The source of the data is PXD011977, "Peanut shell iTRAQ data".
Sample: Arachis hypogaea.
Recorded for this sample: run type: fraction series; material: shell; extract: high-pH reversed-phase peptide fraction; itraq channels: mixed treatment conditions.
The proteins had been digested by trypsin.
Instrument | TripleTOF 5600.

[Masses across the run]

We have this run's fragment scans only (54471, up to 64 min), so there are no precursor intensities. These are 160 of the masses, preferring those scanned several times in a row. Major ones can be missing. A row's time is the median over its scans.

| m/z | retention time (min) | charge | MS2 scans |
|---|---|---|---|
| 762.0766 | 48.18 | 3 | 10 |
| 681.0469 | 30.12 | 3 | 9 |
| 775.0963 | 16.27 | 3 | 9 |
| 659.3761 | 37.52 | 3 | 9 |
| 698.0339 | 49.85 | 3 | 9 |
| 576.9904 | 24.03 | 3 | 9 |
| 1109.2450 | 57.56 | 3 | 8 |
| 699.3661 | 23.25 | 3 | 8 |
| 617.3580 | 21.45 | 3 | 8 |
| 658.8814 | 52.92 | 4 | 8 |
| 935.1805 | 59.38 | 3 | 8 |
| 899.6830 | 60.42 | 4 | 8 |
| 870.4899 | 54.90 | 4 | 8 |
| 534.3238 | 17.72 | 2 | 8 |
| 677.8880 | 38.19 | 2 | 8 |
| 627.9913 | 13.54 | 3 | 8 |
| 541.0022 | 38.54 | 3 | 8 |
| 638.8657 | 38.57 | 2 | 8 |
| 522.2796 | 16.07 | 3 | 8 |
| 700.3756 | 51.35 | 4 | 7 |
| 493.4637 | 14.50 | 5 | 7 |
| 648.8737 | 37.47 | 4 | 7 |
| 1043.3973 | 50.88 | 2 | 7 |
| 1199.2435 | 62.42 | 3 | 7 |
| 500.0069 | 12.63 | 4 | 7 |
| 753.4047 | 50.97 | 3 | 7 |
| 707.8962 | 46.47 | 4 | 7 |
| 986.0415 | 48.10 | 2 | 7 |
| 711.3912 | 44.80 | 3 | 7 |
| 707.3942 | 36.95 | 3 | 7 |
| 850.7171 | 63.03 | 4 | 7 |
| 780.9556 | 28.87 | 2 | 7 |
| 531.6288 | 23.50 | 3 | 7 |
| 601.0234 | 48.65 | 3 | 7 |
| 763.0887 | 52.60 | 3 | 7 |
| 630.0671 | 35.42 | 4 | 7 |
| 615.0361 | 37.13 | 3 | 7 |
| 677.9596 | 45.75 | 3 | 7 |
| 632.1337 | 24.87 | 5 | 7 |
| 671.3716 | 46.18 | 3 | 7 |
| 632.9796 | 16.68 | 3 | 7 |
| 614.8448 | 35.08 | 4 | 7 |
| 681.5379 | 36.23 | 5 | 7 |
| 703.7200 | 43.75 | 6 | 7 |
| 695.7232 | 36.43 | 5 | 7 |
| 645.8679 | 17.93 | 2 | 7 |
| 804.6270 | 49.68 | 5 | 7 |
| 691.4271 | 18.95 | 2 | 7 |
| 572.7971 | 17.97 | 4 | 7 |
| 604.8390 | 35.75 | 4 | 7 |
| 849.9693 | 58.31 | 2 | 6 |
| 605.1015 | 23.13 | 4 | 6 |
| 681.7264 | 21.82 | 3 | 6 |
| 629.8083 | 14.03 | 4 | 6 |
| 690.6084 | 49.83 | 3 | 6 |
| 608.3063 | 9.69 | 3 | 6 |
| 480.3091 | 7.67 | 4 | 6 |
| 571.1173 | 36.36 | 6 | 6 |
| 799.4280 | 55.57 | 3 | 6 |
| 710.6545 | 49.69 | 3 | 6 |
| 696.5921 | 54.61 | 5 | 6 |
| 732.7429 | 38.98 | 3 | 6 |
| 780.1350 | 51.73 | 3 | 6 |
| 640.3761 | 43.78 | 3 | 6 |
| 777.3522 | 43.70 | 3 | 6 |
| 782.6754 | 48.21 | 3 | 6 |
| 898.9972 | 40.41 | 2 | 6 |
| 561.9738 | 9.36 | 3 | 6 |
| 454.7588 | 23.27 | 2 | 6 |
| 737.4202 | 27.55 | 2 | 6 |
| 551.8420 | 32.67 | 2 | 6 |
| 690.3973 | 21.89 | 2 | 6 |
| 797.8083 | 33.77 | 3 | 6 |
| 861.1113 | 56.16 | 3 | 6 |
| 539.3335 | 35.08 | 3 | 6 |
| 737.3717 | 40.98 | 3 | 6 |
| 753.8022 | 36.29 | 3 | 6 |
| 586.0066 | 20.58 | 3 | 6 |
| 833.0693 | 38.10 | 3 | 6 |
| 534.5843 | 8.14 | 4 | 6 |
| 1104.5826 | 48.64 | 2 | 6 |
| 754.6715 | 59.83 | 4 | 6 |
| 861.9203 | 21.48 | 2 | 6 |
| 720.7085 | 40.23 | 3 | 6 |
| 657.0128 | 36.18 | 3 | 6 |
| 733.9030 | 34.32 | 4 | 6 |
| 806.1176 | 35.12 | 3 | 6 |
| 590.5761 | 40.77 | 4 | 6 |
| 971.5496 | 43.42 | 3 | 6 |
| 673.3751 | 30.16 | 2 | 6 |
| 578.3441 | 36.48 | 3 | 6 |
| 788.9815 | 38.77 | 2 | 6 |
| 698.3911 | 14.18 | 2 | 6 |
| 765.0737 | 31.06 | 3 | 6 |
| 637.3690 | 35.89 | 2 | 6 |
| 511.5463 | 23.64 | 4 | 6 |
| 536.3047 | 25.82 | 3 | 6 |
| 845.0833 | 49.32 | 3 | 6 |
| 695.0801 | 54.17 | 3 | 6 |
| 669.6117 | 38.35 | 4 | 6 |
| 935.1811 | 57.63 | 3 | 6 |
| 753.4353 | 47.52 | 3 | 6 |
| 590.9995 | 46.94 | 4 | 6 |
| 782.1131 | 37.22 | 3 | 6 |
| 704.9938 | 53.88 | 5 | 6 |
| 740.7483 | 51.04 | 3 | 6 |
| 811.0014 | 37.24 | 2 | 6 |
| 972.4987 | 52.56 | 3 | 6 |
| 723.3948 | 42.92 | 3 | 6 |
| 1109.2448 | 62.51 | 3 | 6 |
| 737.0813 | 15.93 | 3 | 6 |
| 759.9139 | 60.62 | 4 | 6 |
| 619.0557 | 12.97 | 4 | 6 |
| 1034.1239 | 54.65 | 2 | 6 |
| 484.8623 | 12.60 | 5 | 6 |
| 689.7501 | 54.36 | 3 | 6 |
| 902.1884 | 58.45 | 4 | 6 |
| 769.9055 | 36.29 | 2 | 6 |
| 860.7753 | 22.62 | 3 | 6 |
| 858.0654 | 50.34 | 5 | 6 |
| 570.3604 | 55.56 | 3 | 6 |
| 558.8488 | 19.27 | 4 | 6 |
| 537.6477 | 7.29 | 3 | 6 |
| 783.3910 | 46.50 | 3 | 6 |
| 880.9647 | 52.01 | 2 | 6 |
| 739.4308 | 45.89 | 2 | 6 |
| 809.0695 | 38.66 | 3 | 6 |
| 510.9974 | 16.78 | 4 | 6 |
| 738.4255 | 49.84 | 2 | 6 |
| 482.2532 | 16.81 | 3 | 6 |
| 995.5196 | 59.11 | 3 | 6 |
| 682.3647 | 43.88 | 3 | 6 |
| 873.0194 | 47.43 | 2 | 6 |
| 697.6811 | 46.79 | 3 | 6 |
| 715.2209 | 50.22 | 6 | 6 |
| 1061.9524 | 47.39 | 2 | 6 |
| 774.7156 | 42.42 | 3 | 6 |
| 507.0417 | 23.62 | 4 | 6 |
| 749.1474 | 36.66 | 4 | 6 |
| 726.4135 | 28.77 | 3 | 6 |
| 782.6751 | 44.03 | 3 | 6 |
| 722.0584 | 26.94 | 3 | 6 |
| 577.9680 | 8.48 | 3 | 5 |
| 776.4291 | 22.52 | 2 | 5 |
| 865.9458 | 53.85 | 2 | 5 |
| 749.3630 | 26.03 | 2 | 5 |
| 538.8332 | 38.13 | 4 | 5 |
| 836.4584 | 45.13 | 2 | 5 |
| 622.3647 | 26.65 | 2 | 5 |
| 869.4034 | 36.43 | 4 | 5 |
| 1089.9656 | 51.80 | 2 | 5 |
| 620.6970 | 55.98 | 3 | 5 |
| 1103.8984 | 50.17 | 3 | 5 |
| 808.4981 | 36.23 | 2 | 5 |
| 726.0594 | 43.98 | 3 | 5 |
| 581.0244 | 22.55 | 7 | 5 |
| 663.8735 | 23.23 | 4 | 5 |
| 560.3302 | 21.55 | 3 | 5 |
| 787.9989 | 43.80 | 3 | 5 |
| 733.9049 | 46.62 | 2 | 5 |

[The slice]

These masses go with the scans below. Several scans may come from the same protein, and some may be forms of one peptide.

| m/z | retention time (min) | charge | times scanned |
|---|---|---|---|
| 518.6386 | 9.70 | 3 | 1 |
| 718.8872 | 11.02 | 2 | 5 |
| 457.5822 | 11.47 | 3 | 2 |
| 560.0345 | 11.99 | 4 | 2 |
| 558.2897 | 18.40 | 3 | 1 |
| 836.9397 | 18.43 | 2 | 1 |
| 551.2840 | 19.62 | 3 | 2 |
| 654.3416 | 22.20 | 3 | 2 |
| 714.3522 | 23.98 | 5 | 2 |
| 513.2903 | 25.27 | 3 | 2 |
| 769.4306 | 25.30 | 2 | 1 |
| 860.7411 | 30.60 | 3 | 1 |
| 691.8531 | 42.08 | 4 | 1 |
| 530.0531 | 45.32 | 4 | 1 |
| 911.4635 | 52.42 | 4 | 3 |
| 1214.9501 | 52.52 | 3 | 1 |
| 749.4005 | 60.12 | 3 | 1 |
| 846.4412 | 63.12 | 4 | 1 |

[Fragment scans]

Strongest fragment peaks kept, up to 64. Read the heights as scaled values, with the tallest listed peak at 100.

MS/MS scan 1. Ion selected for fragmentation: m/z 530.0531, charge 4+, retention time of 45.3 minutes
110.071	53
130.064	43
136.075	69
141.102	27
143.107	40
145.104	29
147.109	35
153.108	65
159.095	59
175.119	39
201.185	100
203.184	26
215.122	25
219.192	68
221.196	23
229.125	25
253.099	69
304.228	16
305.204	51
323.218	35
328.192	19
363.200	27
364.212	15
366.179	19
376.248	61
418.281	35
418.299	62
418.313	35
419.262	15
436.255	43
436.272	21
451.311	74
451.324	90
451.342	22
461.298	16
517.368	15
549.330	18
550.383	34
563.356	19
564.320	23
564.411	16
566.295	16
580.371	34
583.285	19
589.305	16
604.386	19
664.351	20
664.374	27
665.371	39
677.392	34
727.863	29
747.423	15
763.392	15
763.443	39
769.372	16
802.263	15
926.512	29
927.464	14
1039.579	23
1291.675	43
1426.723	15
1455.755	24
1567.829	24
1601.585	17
Peak annotations: 451.32 = y1 | 550.38 = y2 | 436.26 = b1 | 549.33 = b2 | 664.37 = b3 | 763.44 = b4 | 926.51 = b5 | 1039.58 = b6 | 1291.68 = b8 | 727.86 = b9²⁺ | 1567.83 = b10 | 328.19 = int(LDV) | 366.18 = int(IHD) | 110.07 = imm. H | 136.08 = imm. Y
Likeliest peptide: (+304.21)-MLDVYIHDYLVK(+304.21)
Conf.: very strong

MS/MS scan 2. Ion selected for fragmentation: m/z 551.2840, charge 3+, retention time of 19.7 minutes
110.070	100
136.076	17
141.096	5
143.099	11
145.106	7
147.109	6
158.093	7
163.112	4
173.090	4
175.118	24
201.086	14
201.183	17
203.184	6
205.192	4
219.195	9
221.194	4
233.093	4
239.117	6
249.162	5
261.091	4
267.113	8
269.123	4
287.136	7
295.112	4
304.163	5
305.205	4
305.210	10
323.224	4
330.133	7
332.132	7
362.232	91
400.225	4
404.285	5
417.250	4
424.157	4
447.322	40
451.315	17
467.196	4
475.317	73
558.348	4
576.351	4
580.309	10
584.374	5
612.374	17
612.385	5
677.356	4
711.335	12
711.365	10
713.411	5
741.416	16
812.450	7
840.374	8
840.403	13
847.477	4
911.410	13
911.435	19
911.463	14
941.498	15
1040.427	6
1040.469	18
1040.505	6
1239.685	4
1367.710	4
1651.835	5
Peak annotations: 175.12 = y1 | 304.16 = y2 | 417.25 = y3 | 580.31 = y4 | 840.40 = y6 | 911.44 = y7 | 1040.47 = y8 | 362.23 = b1 | 475.32 = b2 | 612.37 = b3 | 741.42 = b4 | 812.45 = b5 | 941.50 = b6 | 158.09 = y1-NH3 | 287.14 = y2-NH3 | 400.23 = y3-NH3 | 447.32 = a2 | 584.37 = a3 | 1651.84 = precursor | 173.09 = int(EA-CO) | 201.09 = int(EA) | 233.09 = int(EM-CO) | 261.09 = int(EM) | 267.11 = int(MY-CO) | 295.11 = int(MY) | 110.07 = imm. H | 136.08 = imm. Y | 305.21 = cleaved tag
Likeliest peptide: (+304.21)-GLHEAEMYIER
Conf.: very strong

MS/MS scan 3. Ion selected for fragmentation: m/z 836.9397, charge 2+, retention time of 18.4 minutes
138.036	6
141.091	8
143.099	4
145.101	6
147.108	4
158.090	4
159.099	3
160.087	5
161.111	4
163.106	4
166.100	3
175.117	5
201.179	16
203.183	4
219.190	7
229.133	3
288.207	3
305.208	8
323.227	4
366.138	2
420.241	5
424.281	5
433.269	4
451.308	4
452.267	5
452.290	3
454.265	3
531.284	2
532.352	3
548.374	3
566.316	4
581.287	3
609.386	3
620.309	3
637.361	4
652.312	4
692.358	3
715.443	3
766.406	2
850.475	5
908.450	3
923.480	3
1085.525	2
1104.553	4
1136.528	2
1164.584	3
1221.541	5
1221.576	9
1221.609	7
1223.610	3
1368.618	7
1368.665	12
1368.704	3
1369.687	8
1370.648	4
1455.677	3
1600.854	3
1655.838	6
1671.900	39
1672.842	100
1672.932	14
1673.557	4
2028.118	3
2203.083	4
Peak annotations: 175.12 = y1 | 581.29 = y5 | 652.31 = y6 | 908.45 = y9 | 1221.58 = y13 | 452.29 = b1 | 566.32 = b3 | 637.36 = b4 | 158.09 = y1-NH3 | 229.13 = y2-NH3 | 424.28 = a1 | 1672.84 = precursor
Likeliest peptide: (+304.21)-FGGAQGAQAGFMAR
Conf.: strong

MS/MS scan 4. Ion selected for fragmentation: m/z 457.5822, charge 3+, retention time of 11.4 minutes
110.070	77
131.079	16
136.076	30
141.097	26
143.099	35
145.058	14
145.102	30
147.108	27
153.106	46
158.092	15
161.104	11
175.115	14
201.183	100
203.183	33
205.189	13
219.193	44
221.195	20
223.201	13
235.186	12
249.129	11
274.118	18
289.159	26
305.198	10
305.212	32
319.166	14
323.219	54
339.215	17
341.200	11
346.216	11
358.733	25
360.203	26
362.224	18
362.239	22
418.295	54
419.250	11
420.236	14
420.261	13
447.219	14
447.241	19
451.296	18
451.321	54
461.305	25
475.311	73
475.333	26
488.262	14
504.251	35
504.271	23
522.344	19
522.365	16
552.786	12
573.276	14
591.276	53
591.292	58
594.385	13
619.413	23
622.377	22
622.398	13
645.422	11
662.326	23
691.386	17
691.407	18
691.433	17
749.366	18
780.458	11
Peak annotations: 289.16 = y3 | 360.20 = y4 | 504.25 = y6 | 591.29 = y7 | 662.33 = y8 | 749.37 = y9 | 418.30 = b1 | 475.31 = b2 | 622.38 = b3 | 780.46 = b5 | 158.09 = y1-NH3 | 573.28 = y7-H2O | 691.41 = b4-H2O | 594.39 = a3 | 305.21 = cleaved tag
Likeliest peptide: (+304.21)-LGFSASGSAGGR
Conf.: very strong

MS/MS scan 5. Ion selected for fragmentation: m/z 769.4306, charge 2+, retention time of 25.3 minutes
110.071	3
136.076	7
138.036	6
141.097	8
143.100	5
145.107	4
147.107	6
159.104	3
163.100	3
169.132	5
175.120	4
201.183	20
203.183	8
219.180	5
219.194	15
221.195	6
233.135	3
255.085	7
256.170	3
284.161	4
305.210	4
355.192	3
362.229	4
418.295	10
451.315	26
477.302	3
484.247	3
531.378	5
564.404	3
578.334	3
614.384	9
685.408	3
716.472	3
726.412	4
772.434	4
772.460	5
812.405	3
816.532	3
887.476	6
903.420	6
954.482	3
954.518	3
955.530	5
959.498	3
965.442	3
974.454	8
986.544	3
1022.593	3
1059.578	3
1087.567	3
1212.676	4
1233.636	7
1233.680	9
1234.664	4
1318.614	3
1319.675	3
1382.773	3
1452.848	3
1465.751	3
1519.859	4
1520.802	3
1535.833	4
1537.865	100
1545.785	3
Peak annotations: 451.32 = y1 | 564.40 = y2 | 362.23 = b1 | 903.42 = b5 | 974.45 = b6 | 1087.57 = b7 | 305.21 = cleaved tag
Likeliest peptide: (+304.21)-GSC(+57.02)FFALK(+304.21)
Conf.: strong

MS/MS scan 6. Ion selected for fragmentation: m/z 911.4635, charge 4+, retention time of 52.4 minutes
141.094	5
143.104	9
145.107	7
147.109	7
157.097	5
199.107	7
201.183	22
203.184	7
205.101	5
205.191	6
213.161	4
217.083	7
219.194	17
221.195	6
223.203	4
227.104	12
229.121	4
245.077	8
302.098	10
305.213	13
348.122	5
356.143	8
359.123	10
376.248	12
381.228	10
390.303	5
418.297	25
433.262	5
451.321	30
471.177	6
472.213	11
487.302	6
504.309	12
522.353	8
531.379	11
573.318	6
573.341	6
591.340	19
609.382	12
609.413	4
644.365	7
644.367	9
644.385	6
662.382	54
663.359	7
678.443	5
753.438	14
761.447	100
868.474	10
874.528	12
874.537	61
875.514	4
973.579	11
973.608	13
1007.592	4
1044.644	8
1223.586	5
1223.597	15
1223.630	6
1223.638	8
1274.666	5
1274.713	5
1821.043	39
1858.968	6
Peak annotations: 451.32 = y1 | 522.35 = y2 | 609.38 = y3 | 753.44 = y5 | 868.47 = y6 | 1223.60 = y9 | 376.25 = b1 | 504.31 = b3 | 591.34 = b4 | 662.38 = b5 | 761.45 = b6 | 874.53 = b7 | 973.61 = b8 | 1044.64 = b9 | 1274.67 = b11 | 1858.97 = b16 | 644.37 = b5-H2O | 199.11 = int(TP) | 213.16 = int(VL) | 217.08 = int(DT) | 227.10 = int(PE) | 245.08 = int(DE) | 302.10 = int(ADD) | 348.12 = int(TMD) | 356.14 = int(PEE) | 305.21 = cleaved tag
Likeliest peptide: (+304.21)-AGASAVLVADDIDENLITMDTPEEDGSSAK(+304.21)
Conf.: very strong

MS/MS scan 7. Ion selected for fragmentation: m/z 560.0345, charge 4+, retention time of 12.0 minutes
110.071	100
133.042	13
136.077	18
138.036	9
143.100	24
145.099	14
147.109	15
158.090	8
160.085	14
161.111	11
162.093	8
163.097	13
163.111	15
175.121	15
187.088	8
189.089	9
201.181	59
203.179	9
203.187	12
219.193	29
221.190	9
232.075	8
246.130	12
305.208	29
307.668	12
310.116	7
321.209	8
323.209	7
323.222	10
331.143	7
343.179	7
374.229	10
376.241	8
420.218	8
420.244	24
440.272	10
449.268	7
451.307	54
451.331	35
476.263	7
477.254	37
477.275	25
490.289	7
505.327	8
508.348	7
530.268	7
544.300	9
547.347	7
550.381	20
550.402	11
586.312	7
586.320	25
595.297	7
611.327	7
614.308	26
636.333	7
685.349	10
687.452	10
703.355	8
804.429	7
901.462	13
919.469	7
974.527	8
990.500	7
Peak annotations: 550.38 = y2 | 687.45 = y3 | 974.53 = y6 | 544.30 = y7²⁺ | 703.36 = y10²⁺ | 420.24 = b1 | 477.25 = b2 | 614.31 = b3 | 307.67 = b3²⁺ | 685.35 = b4 | 343.18 = b4²⁺ | 919.47 = b6 | 990.50 = b7 | 901.46 = b6-H2O | 449.27 = a2 | 586.32 = a3 | 310.12 = int(DGH) | 110.07 = imm. H | 133.04 = imm. C(cam)
Likeliest peptide: (+304.21)-N(+0.98)GHAFSAC(+57.02)LDDGHVK(+304.21)
Conf.: very strong

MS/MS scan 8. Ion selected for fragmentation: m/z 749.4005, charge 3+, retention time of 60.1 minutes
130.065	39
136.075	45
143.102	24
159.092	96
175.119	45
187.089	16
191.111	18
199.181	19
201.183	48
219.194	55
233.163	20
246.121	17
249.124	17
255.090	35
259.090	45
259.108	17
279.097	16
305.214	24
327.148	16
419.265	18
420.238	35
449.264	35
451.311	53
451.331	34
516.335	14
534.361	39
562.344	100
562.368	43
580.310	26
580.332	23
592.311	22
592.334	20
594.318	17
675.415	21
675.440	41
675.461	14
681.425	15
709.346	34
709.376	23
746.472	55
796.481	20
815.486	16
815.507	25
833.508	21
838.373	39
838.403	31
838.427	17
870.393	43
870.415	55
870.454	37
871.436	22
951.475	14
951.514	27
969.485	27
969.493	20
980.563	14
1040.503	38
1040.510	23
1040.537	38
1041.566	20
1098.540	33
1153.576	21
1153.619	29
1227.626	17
Peak annotations: 175.12 = y1 | 580.31 = y4 | 709.35 = y5 | 838.40 = y6 | 951.48 = y7 | 1098.54 = y8 | 449.26 = b2 | 562.34 = b3 | 675.44 = b4 | 746.47 = b5 | 833.51 = b6 | 815.49 = b6-H2O | 534.36 = a3 | 136.08 = imm. Y | 159.09 = imm. W | 305.21 = cleaved tag
Likeliest peptide: (+304.21)-SGLIASWEFLEEYIER
Conf.: very strong

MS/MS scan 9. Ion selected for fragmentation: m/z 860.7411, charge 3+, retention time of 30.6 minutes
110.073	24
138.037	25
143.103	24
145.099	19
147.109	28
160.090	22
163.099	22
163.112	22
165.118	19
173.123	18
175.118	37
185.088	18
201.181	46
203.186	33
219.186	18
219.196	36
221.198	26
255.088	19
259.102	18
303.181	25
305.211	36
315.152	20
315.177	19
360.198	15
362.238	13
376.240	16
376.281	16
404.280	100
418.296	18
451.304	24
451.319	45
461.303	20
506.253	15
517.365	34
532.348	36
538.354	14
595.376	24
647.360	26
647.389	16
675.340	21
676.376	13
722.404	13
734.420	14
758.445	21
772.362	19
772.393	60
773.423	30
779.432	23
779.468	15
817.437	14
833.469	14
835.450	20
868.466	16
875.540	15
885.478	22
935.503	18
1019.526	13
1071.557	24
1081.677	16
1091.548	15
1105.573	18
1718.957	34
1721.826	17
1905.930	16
Peak annotations: 175.12 = y1 | 303.18 = y2 | 675.34 = y4 | 772.39 = y5 | 885.48 = y6 | 1071.56 = y8 | 404.28 = b1 | 532.35 = b2 | 647.36 = b3 | 835.45 = b5 | 868.47 = y6-NH3 | 817.44 = b5-H2O | 376.28 = a1
Likeliest peptide: (+304.21)-VQDSTQSNGDGDDALPWWQR isolated at M+1
Conf.: weak
Could also be: (+304.21)-VQDSTQSN(+0.98)GDGDDALPWWQR - weak

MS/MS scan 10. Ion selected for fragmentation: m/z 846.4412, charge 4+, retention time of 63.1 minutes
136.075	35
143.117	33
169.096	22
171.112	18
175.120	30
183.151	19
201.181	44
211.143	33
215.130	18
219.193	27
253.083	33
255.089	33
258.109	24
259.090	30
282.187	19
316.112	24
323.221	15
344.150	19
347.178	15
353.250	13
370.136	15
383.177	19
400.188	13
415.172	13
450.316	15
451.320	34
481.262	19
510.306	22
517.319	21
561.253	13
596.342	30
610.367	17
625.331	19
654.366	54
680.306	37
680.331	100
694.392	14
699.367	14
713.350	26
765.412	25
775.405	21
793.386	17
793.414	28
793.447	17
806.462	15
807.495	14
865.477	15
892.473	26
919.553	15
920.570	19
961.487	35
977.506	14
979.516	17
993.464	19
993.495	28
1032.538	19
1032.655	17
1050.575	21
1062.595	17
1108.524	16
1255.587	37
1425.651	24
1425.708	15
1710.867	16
Peak annotations: 175.12 = y1 | 517.32 = y4 | 654.37 = y5 | 993.50 = y8 | 1108.52 = y9 | 1255.59 = y10 | 1425.71 = y12 | 713.35 = y12²⁺ | 680.33 = b3 | 793.41 = b4 | 892.47 = b5 | 979.52 = b6 | 775.41 = b4-H2O | 961.49 = b6-H2O | 1032.54 = b7-H2O | 344.15 = int(VED)
Likeliest peptide: (+304.21)-MEDLVSAPLAVEDALVGLFDHSDHTLQR
Conf.: strong

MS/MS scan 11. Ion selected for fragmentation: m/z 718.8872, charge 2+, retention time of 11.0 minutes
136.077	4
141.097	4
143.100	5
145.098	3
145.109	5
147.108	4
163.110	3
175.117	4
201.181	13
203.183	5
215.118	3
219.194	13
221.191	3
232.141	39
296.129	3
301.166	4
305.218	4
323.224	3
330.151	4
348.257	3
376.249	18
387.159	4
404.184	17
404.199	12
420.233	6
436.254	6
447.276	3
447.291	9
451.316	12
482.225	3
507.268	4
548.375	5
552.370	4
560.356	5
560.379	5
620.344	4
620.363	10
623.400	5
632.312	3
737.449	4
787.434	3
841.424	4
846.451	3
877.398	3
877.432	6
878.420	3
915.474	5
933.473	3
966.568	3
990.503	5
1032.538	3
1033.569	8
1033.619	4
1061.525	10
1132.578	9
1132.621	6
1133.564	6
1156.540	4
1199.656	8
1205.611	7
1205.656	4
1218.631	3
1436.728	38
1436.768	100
Peak annotations: 175.12 = y1 | 232.14 = y2 | 404.18 = y4 | 632.31 = y6 | 877.40 = y9 | 990.50 = y10 | 1061.53 = y11 | 376.25 = b1 | 447.29 = b2 | 560.38 = b3 | 1033.57 = b8 | 1205.61 = b10 | 215.12 = y2-NH3 | 387.16 = y4-NH3 | 348.26 = a1 | 1436.77 = precursor
Likeliest peptide: (+304.21)-AAISGTLDGN(+0.98)GR
Conf.: very strong

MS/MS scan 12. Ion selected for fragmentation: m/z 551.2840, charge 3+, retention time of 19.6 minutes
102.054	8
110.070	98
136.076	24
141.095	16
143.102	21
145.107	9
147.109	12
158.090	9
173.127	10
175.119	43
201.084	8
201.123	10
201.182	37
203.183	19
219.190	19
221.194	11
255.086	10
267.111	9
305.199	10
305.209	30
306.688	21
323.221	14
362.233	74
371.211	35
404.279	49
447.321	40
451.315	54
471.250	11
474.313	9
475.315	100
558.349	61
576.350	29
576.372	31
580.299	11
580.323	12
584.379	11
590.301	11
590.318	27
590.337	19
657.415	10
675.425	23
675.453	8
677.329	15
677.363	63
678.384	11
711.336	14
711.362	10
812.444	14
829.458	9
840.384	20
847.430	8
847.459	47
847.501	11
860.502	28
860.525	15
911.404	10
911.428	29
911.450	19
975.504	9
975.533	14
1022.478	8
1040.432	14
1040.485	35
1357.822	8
The same precursor as scan 2 and at about the same time. The peaks in common include scan 2's b1, b2, b5, y1, y4, y6, y7 and y8.
Peak annotations: 175.12 = y1 | 580.30 = y4 | 711.36 = y5 | 840.38 = y6 | 911.43 = y7 | 1040.49 = y8 | 362.23 = b1 | 475.32 = b2 | 306.69 = b3²⁺ | 371.21 = b4²⁺ | 812.44 = b5 | 471.25 = b6²⁺ | 158.09 = y1-NH3 | 1022.48 = y8-H2O | 447.32 = a2 | 584.38 = a3 | 102.05 = imm. E | 110.07 = imm. H | 136.08 = imm. Y | 305.21 = cleaved tag
Likeliest peptide: (+304.21)-GLHEAEMYIER
Conf.: very strong

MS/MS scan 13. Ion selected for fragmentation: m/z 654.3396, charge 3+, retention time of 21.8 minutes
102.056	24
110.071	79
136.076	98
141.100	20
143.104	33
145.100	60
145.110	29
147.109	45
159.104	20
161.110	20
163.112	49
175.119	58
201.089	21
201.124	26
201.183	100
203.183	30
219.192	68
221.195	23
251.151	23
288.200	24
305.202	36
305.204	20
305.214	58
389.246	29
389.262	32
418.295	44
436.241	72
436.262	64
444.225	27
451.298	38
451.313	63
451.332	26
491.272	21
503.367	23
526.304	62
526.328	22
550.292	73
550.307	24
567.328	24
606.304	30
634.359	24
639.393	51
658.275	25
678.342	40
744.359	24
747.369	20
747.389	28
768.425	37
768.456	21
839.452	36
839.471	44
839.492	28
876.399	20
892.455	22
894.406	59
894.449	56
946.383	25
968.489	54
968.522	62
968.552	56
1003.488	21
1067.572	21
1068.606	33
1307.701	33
Peak annotations: 175.12 = y1 | 288.20 = y2 | 389.25 = y3 | 526.30 = y4 | 639.39 = y5 | 768.43 = y6 | 839.47 = y7 | 968.52 = y8 | 1067.57 = y9 | 436.24 = b1 | 550.29 = b2 | 678.34 = b3 | 894.41 = b5 | 747.37 = b4-H2O | 876.40 = b5-H2O | 110.07 = imm. H
Likeliest peptide: (+304.21)-MNQSEVEAEIHTLR
Conf.: very strong

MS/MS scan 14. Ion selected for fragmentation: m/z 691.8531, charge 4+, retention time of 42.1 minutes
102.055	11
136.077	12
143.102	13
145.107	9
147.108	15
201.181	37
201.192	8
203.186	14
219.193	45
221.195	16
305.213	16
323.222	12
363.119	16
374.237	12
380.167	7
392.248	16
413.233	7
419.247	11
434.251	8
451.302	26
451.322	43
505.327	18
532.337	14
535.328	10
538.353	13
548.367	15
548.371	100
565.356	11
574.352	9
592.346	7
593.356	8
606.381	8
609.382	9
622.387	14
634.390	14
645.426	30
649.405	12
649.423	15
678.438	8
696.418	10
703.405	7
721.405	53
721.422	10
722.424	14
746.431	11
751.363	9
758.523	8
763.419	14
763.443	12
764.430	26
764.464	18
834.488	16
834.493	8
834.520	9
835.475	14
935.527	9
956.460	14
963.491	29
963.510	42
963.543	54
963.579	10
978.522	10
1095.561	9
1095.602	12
Peak annotations: 451.32 = y1 | 548.37 = y2 | 649.42 = y3 | 392.25 = b1 | 505.33 = b2 | 721.41 = b4 | 834.49 = b5 | 963.54 = b6 | 746.43 = y4-H2O | 956.46 = y14-H2O²⁺ | 574.35 = b3-H2O | 703.41 = b4-H2O | 380.17 = int(MFT) | 102.06 = imm. E | 305.21 = cleaved tag
Likeliest peptide: (+304.21)-SLSELEMFTEDGENIDTPK(+304.21) isolated at M+1
Conf.: moderate
Could also be: (+304.21)-SLSELEMFTEDGEN(+0.98)IDTPK(+304.21) - very weak

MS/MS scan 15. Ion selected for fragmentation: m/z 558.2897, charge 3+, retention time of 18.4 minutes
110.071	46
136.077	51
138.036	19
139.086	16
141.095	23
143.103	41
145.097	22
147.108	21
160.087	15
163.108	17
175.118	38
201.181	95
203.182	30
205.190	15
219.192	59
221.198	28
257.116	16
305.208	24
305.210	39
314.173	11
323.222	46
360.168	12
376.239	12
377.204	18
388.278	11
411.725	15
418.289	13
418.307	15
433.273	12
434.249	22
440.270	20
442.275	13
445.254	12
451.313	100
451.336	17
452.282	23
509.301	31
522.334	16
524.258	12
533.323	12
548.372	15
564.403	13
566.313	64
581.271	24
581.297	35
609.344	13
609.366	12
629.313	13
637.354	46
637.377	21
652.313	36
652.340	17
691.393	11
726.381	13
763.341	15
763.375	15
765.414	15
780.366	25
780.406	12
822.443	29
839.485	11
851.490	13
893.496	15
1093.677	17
Same neutral mass as scan 3, at another charge and at about the same time. Shared peaks include scan 3's b1, b3, b4, y1, y5 and y6.
Peak annotations: 175.12 = y1 | 524.26 = y4 | 581.30 = y5 | 652.31 = y6 | 780.37 = y7 | 452.28 = b1 | 509.30 = b2 | 566.31 = b3 | 637.35 = b4 | 765.41 = b5 | 822.44 = b6 | 893.50 = b7 | 360.17 = y3-NH3 | 763.34 = y7-NH3 | 609.37 = a4 | 305.21 = cleaved tag
Likeliest peptide: (+304.21)-FGGAQGAQAGFMAR
Conf.: very strong

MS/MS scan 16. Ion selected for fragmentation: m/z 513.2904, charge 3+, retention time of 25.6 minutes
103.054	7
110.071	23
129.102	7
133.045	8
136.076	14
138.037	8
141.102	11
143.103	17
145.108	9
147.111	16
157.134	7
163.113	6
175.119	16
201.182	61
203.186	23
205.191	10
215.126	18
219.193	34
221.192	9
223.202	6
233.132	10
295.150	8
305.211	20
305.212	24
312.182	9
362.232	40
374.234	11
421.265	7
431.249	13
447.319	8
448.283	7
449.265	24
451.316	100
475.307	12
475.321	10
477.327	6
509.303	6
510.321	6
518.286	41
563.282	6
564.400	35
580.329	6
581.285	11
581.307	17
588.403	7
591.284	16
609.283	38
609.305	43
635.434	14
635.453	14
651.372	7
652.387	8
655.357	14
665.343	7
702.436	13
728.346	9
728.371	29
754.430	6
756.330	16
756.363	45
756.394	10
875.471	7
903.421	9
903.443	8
Same neutral mass as scan 5, at another charge and at about the same time. The peaks in common include that scan's b1, y1 and y2.
Peak annotations: 451.32 = y1 | 564.40 = y2 | 635.43 = y3 | 362.23 = b1 | 449.27 = b2 | 756.36 = b4 | 903.44 = b5 | 431.25 = b2-H2O | 591.28 = b3-H2O | 421.27 = a2 | 581.31 = a3 | 728.37 = a4 | 305.21 = cleaved tag
Likeliest peptide: (+304.21)-GSC(+57.02)FFALK(+304.21)
Conf.: very strong

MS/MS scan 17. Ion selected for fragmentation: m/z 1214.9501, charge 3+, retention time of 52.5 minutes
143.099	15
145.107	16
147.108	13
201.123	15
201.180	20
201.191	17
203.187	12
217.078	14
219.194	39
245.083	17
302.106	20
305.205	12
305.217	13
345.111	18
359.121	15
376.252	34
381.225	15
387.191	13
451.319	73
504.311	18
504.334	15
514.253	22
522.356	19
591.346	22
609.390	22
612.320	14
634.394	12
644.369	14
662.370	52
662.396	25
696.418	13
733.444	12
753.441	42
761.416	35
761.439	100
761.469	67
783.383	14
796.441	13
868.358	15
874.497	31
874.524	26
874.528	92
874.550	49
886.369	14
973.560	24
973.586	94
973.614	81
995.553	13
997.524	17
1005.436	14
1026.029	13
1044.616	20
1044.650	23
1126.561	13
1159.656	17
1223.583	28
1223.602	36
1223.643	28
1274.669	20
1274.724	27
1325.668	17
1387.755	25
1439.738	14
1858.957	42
The same neutral mass as scan 6, in a different charge state and at about the same time. The peaks in common include scan 6's b9, b11, b16, y1, y2, y3, y5 and y9.
Peak annotations: 451.32 = y1 | 522.36 = y2 | 609.39 = y3 | 696.42 = y4 | 753.44 = y5 | 997.52 = y7 | 1126.56 = y8 | 1223.60 = y9 | 376.25 = b1 | 504.31 = b3 | 591.35 = b4 | 662.37 = b5 | 761.44 = b6 | 874.53 = b7 | 973.59 = b8 | 1044.65 = b9 | 1159.66 = b10 | 1274.67 = b11 | 1387.76 = b12 | 1858.96 = b16 | 644.37 = b5-H2O | 359.12 = int(DEN)
Likeliest peptide: (+304.21)-AGASAVLVADDIDENLITMDTPEEDGSSAK(+304.21)
Conf.: very strong

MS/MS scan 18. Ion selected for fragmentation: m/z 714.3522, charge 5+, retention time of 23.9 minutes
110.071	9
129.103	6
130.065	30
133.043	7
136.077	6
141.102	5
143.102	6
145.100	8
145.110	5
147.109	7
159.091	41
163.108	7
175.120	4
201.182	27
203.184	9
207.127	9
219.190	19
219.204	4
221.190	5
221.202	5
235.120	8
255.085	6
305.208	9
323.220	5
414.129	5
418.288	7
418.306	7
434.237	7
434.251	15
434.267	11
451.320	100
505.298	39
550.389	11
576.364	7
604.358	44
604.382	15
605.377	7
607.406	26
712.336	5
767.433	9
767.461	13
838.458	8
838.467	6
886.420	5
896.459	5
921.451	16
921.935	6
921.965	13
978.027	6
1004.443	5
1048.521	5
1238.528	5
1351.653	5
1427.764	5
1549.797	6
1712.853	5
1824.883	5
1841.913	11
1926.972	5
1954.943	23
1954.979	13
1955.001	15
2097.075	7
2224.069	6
Peak annotations: 451.32 = y1 | 550.39 = y2 | 607.41 = y3 | 767.43 = y4 | 434.25 = b1 | 505.30 = b2 | 604.36 = b3 | 838.47 = b5 | 1549.80 = b11 | 1712.85 = b12 | 1841.91 = b13 | 921.45 = b13²⁺ | 1954.98 = b14 | 1824.88 = b13-NH3 | 2224.07 = b16-H2O | 576.36 = a3 | 1926.97 = a14 | 235.12 = int(PH) | 110.07 = imm. H | 133.04 = imm. C(cam) | 136.08 = imm. Y | 159.09 = imm. W
Likeliest peptide: (+304.21)-EAVPHPDDRVEYELWTNSNDEC(+57.02)GVK(+304.21)
Conf.: very strong

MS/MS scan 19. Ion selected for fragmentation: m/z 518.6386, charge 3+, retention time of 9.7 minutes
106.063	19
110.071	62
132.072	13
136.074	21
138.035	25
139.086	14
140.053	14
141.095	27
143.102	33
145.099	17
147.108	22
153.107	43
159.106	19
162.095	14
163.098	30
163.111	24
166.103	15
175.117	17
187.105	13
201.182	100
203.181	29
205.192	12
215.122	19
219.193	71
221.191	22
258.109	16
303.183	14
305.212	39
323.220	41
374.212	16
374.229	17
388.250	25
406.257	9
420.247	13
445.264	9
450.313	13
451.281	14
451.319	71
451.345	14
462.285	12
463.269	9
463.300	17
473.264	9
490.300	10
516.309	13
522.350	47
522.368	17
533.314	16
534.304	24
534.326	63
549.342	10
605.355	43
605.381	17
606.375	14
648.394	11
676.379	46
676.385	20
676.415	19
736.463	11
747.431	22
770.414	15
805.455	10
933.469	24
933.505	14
Peak annotations: 451.32 = y1 | 522.35 = y2 | 736.46 = y4 | 534.33 = b3 | 605.36 = b4 | 676.39 = b5 | 747.43 = b6 | 933.51 = b8 | 445.26 = b2-H2O | 516.31 = b3-H2O | 648.39 = a5 | 258.11 = int(AAD) | 305.21 = cleaved tag
Likeliest peptide: (+304.21)-SAAAAAADVAK(+304.21)
Conf.: very strong

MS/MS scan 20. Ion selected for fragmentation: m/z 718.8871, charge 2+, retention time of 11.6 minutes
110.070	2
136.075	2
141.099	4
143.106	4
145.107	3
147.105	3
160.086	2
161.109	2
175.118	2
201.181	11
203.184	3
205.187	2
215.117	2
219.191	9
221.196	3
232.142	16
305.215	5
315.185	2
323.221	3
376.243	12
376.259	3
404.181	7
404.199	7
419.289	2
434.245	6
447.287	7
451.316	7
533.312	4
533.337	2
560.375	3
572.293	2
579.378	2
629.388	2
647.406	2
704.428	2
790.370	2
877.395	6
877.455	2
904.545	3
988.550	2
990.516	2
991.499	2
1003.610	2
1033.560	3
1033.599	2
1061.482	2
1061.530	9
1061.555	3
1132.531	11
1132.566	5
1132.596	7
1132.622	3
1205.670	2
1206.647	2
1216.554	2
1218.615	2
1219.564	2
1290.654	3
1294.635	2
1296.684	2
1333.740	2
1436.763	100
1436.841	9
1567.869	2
Same precursor as scan 11. Shared peaks include scan 11's b1, b2, b3, y1, y2, y4, y9 and y11.
Peak annotations: 175.12 = y1 | 232.14 = y2 | 404.18 = y4 | 790.37 = y8 | 877.40 = y9 | 1061.53 = y11 | 376.24 = b1 | 447.29 = b2 | 560.38 = b3 | 647.41 = b4 | 704.43 = b5 | 1033.60 = b8 | 215.12 = y2-NH3 | 629.39 = b4-H2O | 419.29 = a2 | 1436.76 = precursor | 305.22 = cleaved tag
Likeliest peptide: (+304.21)-AAISGTLDGN(+0.98)GR
Conf.: very strong

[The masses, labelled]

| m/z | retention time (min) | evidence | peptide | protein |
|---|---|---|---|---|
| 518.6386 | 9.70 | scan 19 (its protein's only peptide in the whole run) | (+304.21)-SAAAAAADVAK(+304.21) | Peroxisomal membrane protein PEX14 (A0A445EPS2) (rests on one peptide) |
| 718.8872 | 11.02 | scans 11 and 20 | (+304.21)-AAISGTLDGN(+0.98)GR | Uncharacterized protein (A0A445C9V3) |
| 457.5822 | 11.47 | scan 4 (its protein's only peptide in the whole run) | (+304.21)-LGFSASGSAGGR | Legume lectin domain-containing protein (A0A445BCS4) (rests on one peptide) |
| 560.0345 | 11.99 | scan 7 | (+304.21)-N(+0.98)GHAFSAC(+57.02)LDDGHVK(+304.21) | EGF-like domain-containing protein (A0A445BF67) |
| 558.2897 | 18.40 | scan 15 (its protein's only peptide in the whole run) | (+304.21)-FGGAQGAQAGFMAR | Plus3 domain-containing protein (A0A444ZWL9) (rests on one peptide) |
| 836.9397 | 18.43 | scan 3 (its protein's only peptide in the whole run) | (+304.21)-FGGAQGAQAGFMAR | Plus3 domain-containing protein (A0A444ZWL9) (rests on one peptide) |
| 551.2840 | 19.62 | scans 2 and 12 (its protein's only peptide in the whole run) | (+304.21)-GLHEAEMYIER | PROP1-like PPR domain-containing protein (A0A445CM17) (rests on one peptide) |
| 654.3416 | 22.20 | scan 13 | (+304.21)-MNQSEVEAEIHTLR | Uncharacterized protein (A0A445C9V3) |
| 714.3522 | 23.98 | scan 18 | (+304.21)-EAVPHPDDRVEYELWTNSNDEC(+57.02)GVK(+304.21) | EGF-like domain-containing protein (A0A445BF67) |
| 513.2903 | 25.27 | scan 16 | (+304.21)-GSC(+57.02)FFALK(+304.21) | EGF-like domain-containing protein (A0A445BF67) |
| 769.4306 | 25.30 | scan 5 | (+304.21)-GSC(+57.02)FFALK(+304.21) | EGF-like domain-containing protein (A0A445BF67) |
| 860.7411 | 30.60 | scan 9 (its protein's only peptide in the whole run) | (+304.21)-VQDSTQSNGDGDDALPWWQR isolated at M+1 (uncertain) | Peroxisomal membrane protein PEX14 (A0A445EPS2) (rests on one peptide) |
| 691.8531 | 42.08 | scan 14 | (+304.21)-SLSELEMFTEDGENIDTPK(+304.21) isolated at M+1 (uncertain) | Uncharacterized protein (A0A445C9V3) |
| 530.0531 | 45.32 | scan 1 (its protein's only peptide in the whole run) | (+304.21)-MLDVYIHDYLVK(+304.21) | Transcriptional corepressor LEUNIG (A0A445C0P2) (rests on one peptide) |
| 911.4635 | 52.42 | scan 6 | (+304.21)-AGASAVLVADDIDENLITMDTPEEDGSSAK(+304.21) | EGF-like domain-containing protein (A0A445BF67) |
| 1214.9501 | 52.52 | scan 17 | (+304.21)-AGASAVLVADDIDENLITMDTPEEDGSSAK(+304.21) | EGF-like domain-containing protein (A0A445BF67) |
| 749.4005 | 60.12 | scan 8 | (+304.21)-SGLIASWEFLEEYIER | Uncharacterized protein (A0A445C9V3) |
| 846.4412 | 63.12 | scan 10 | (+304.21)-MEDLVSAPLAVEDALVGLFDHSDHTLQR | Uncharacterized protein (A0A445C9V3) |

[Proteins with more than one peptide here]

- Scans 5, 6, 7, 16, 17 and 18: 4 peptides of EGF-like domain-containing protein (Ahy_A09g042227, A0A445BF67). These scans cover residues 103-110, 117-146, 184-208 and 509-523 of its 652 residues.
- Scans 8, 10, 11, 13, 14 and 20: 5 peptides of Uncharacterized protein (Ahy_A07g033568, A0A445C9V3). These scans cover residues 624-637, 1019-1037, 1046-1073, 1100-1115 and 1860-1871 of its 2263 residues.
- Scans 9 and 19: 2 peptides of Peroxisomal membrane protein PEX14 (Ahy_A01g001958, A0A445EPS2). These scans cover residues 345-355 and 539-558 of its 673 residues.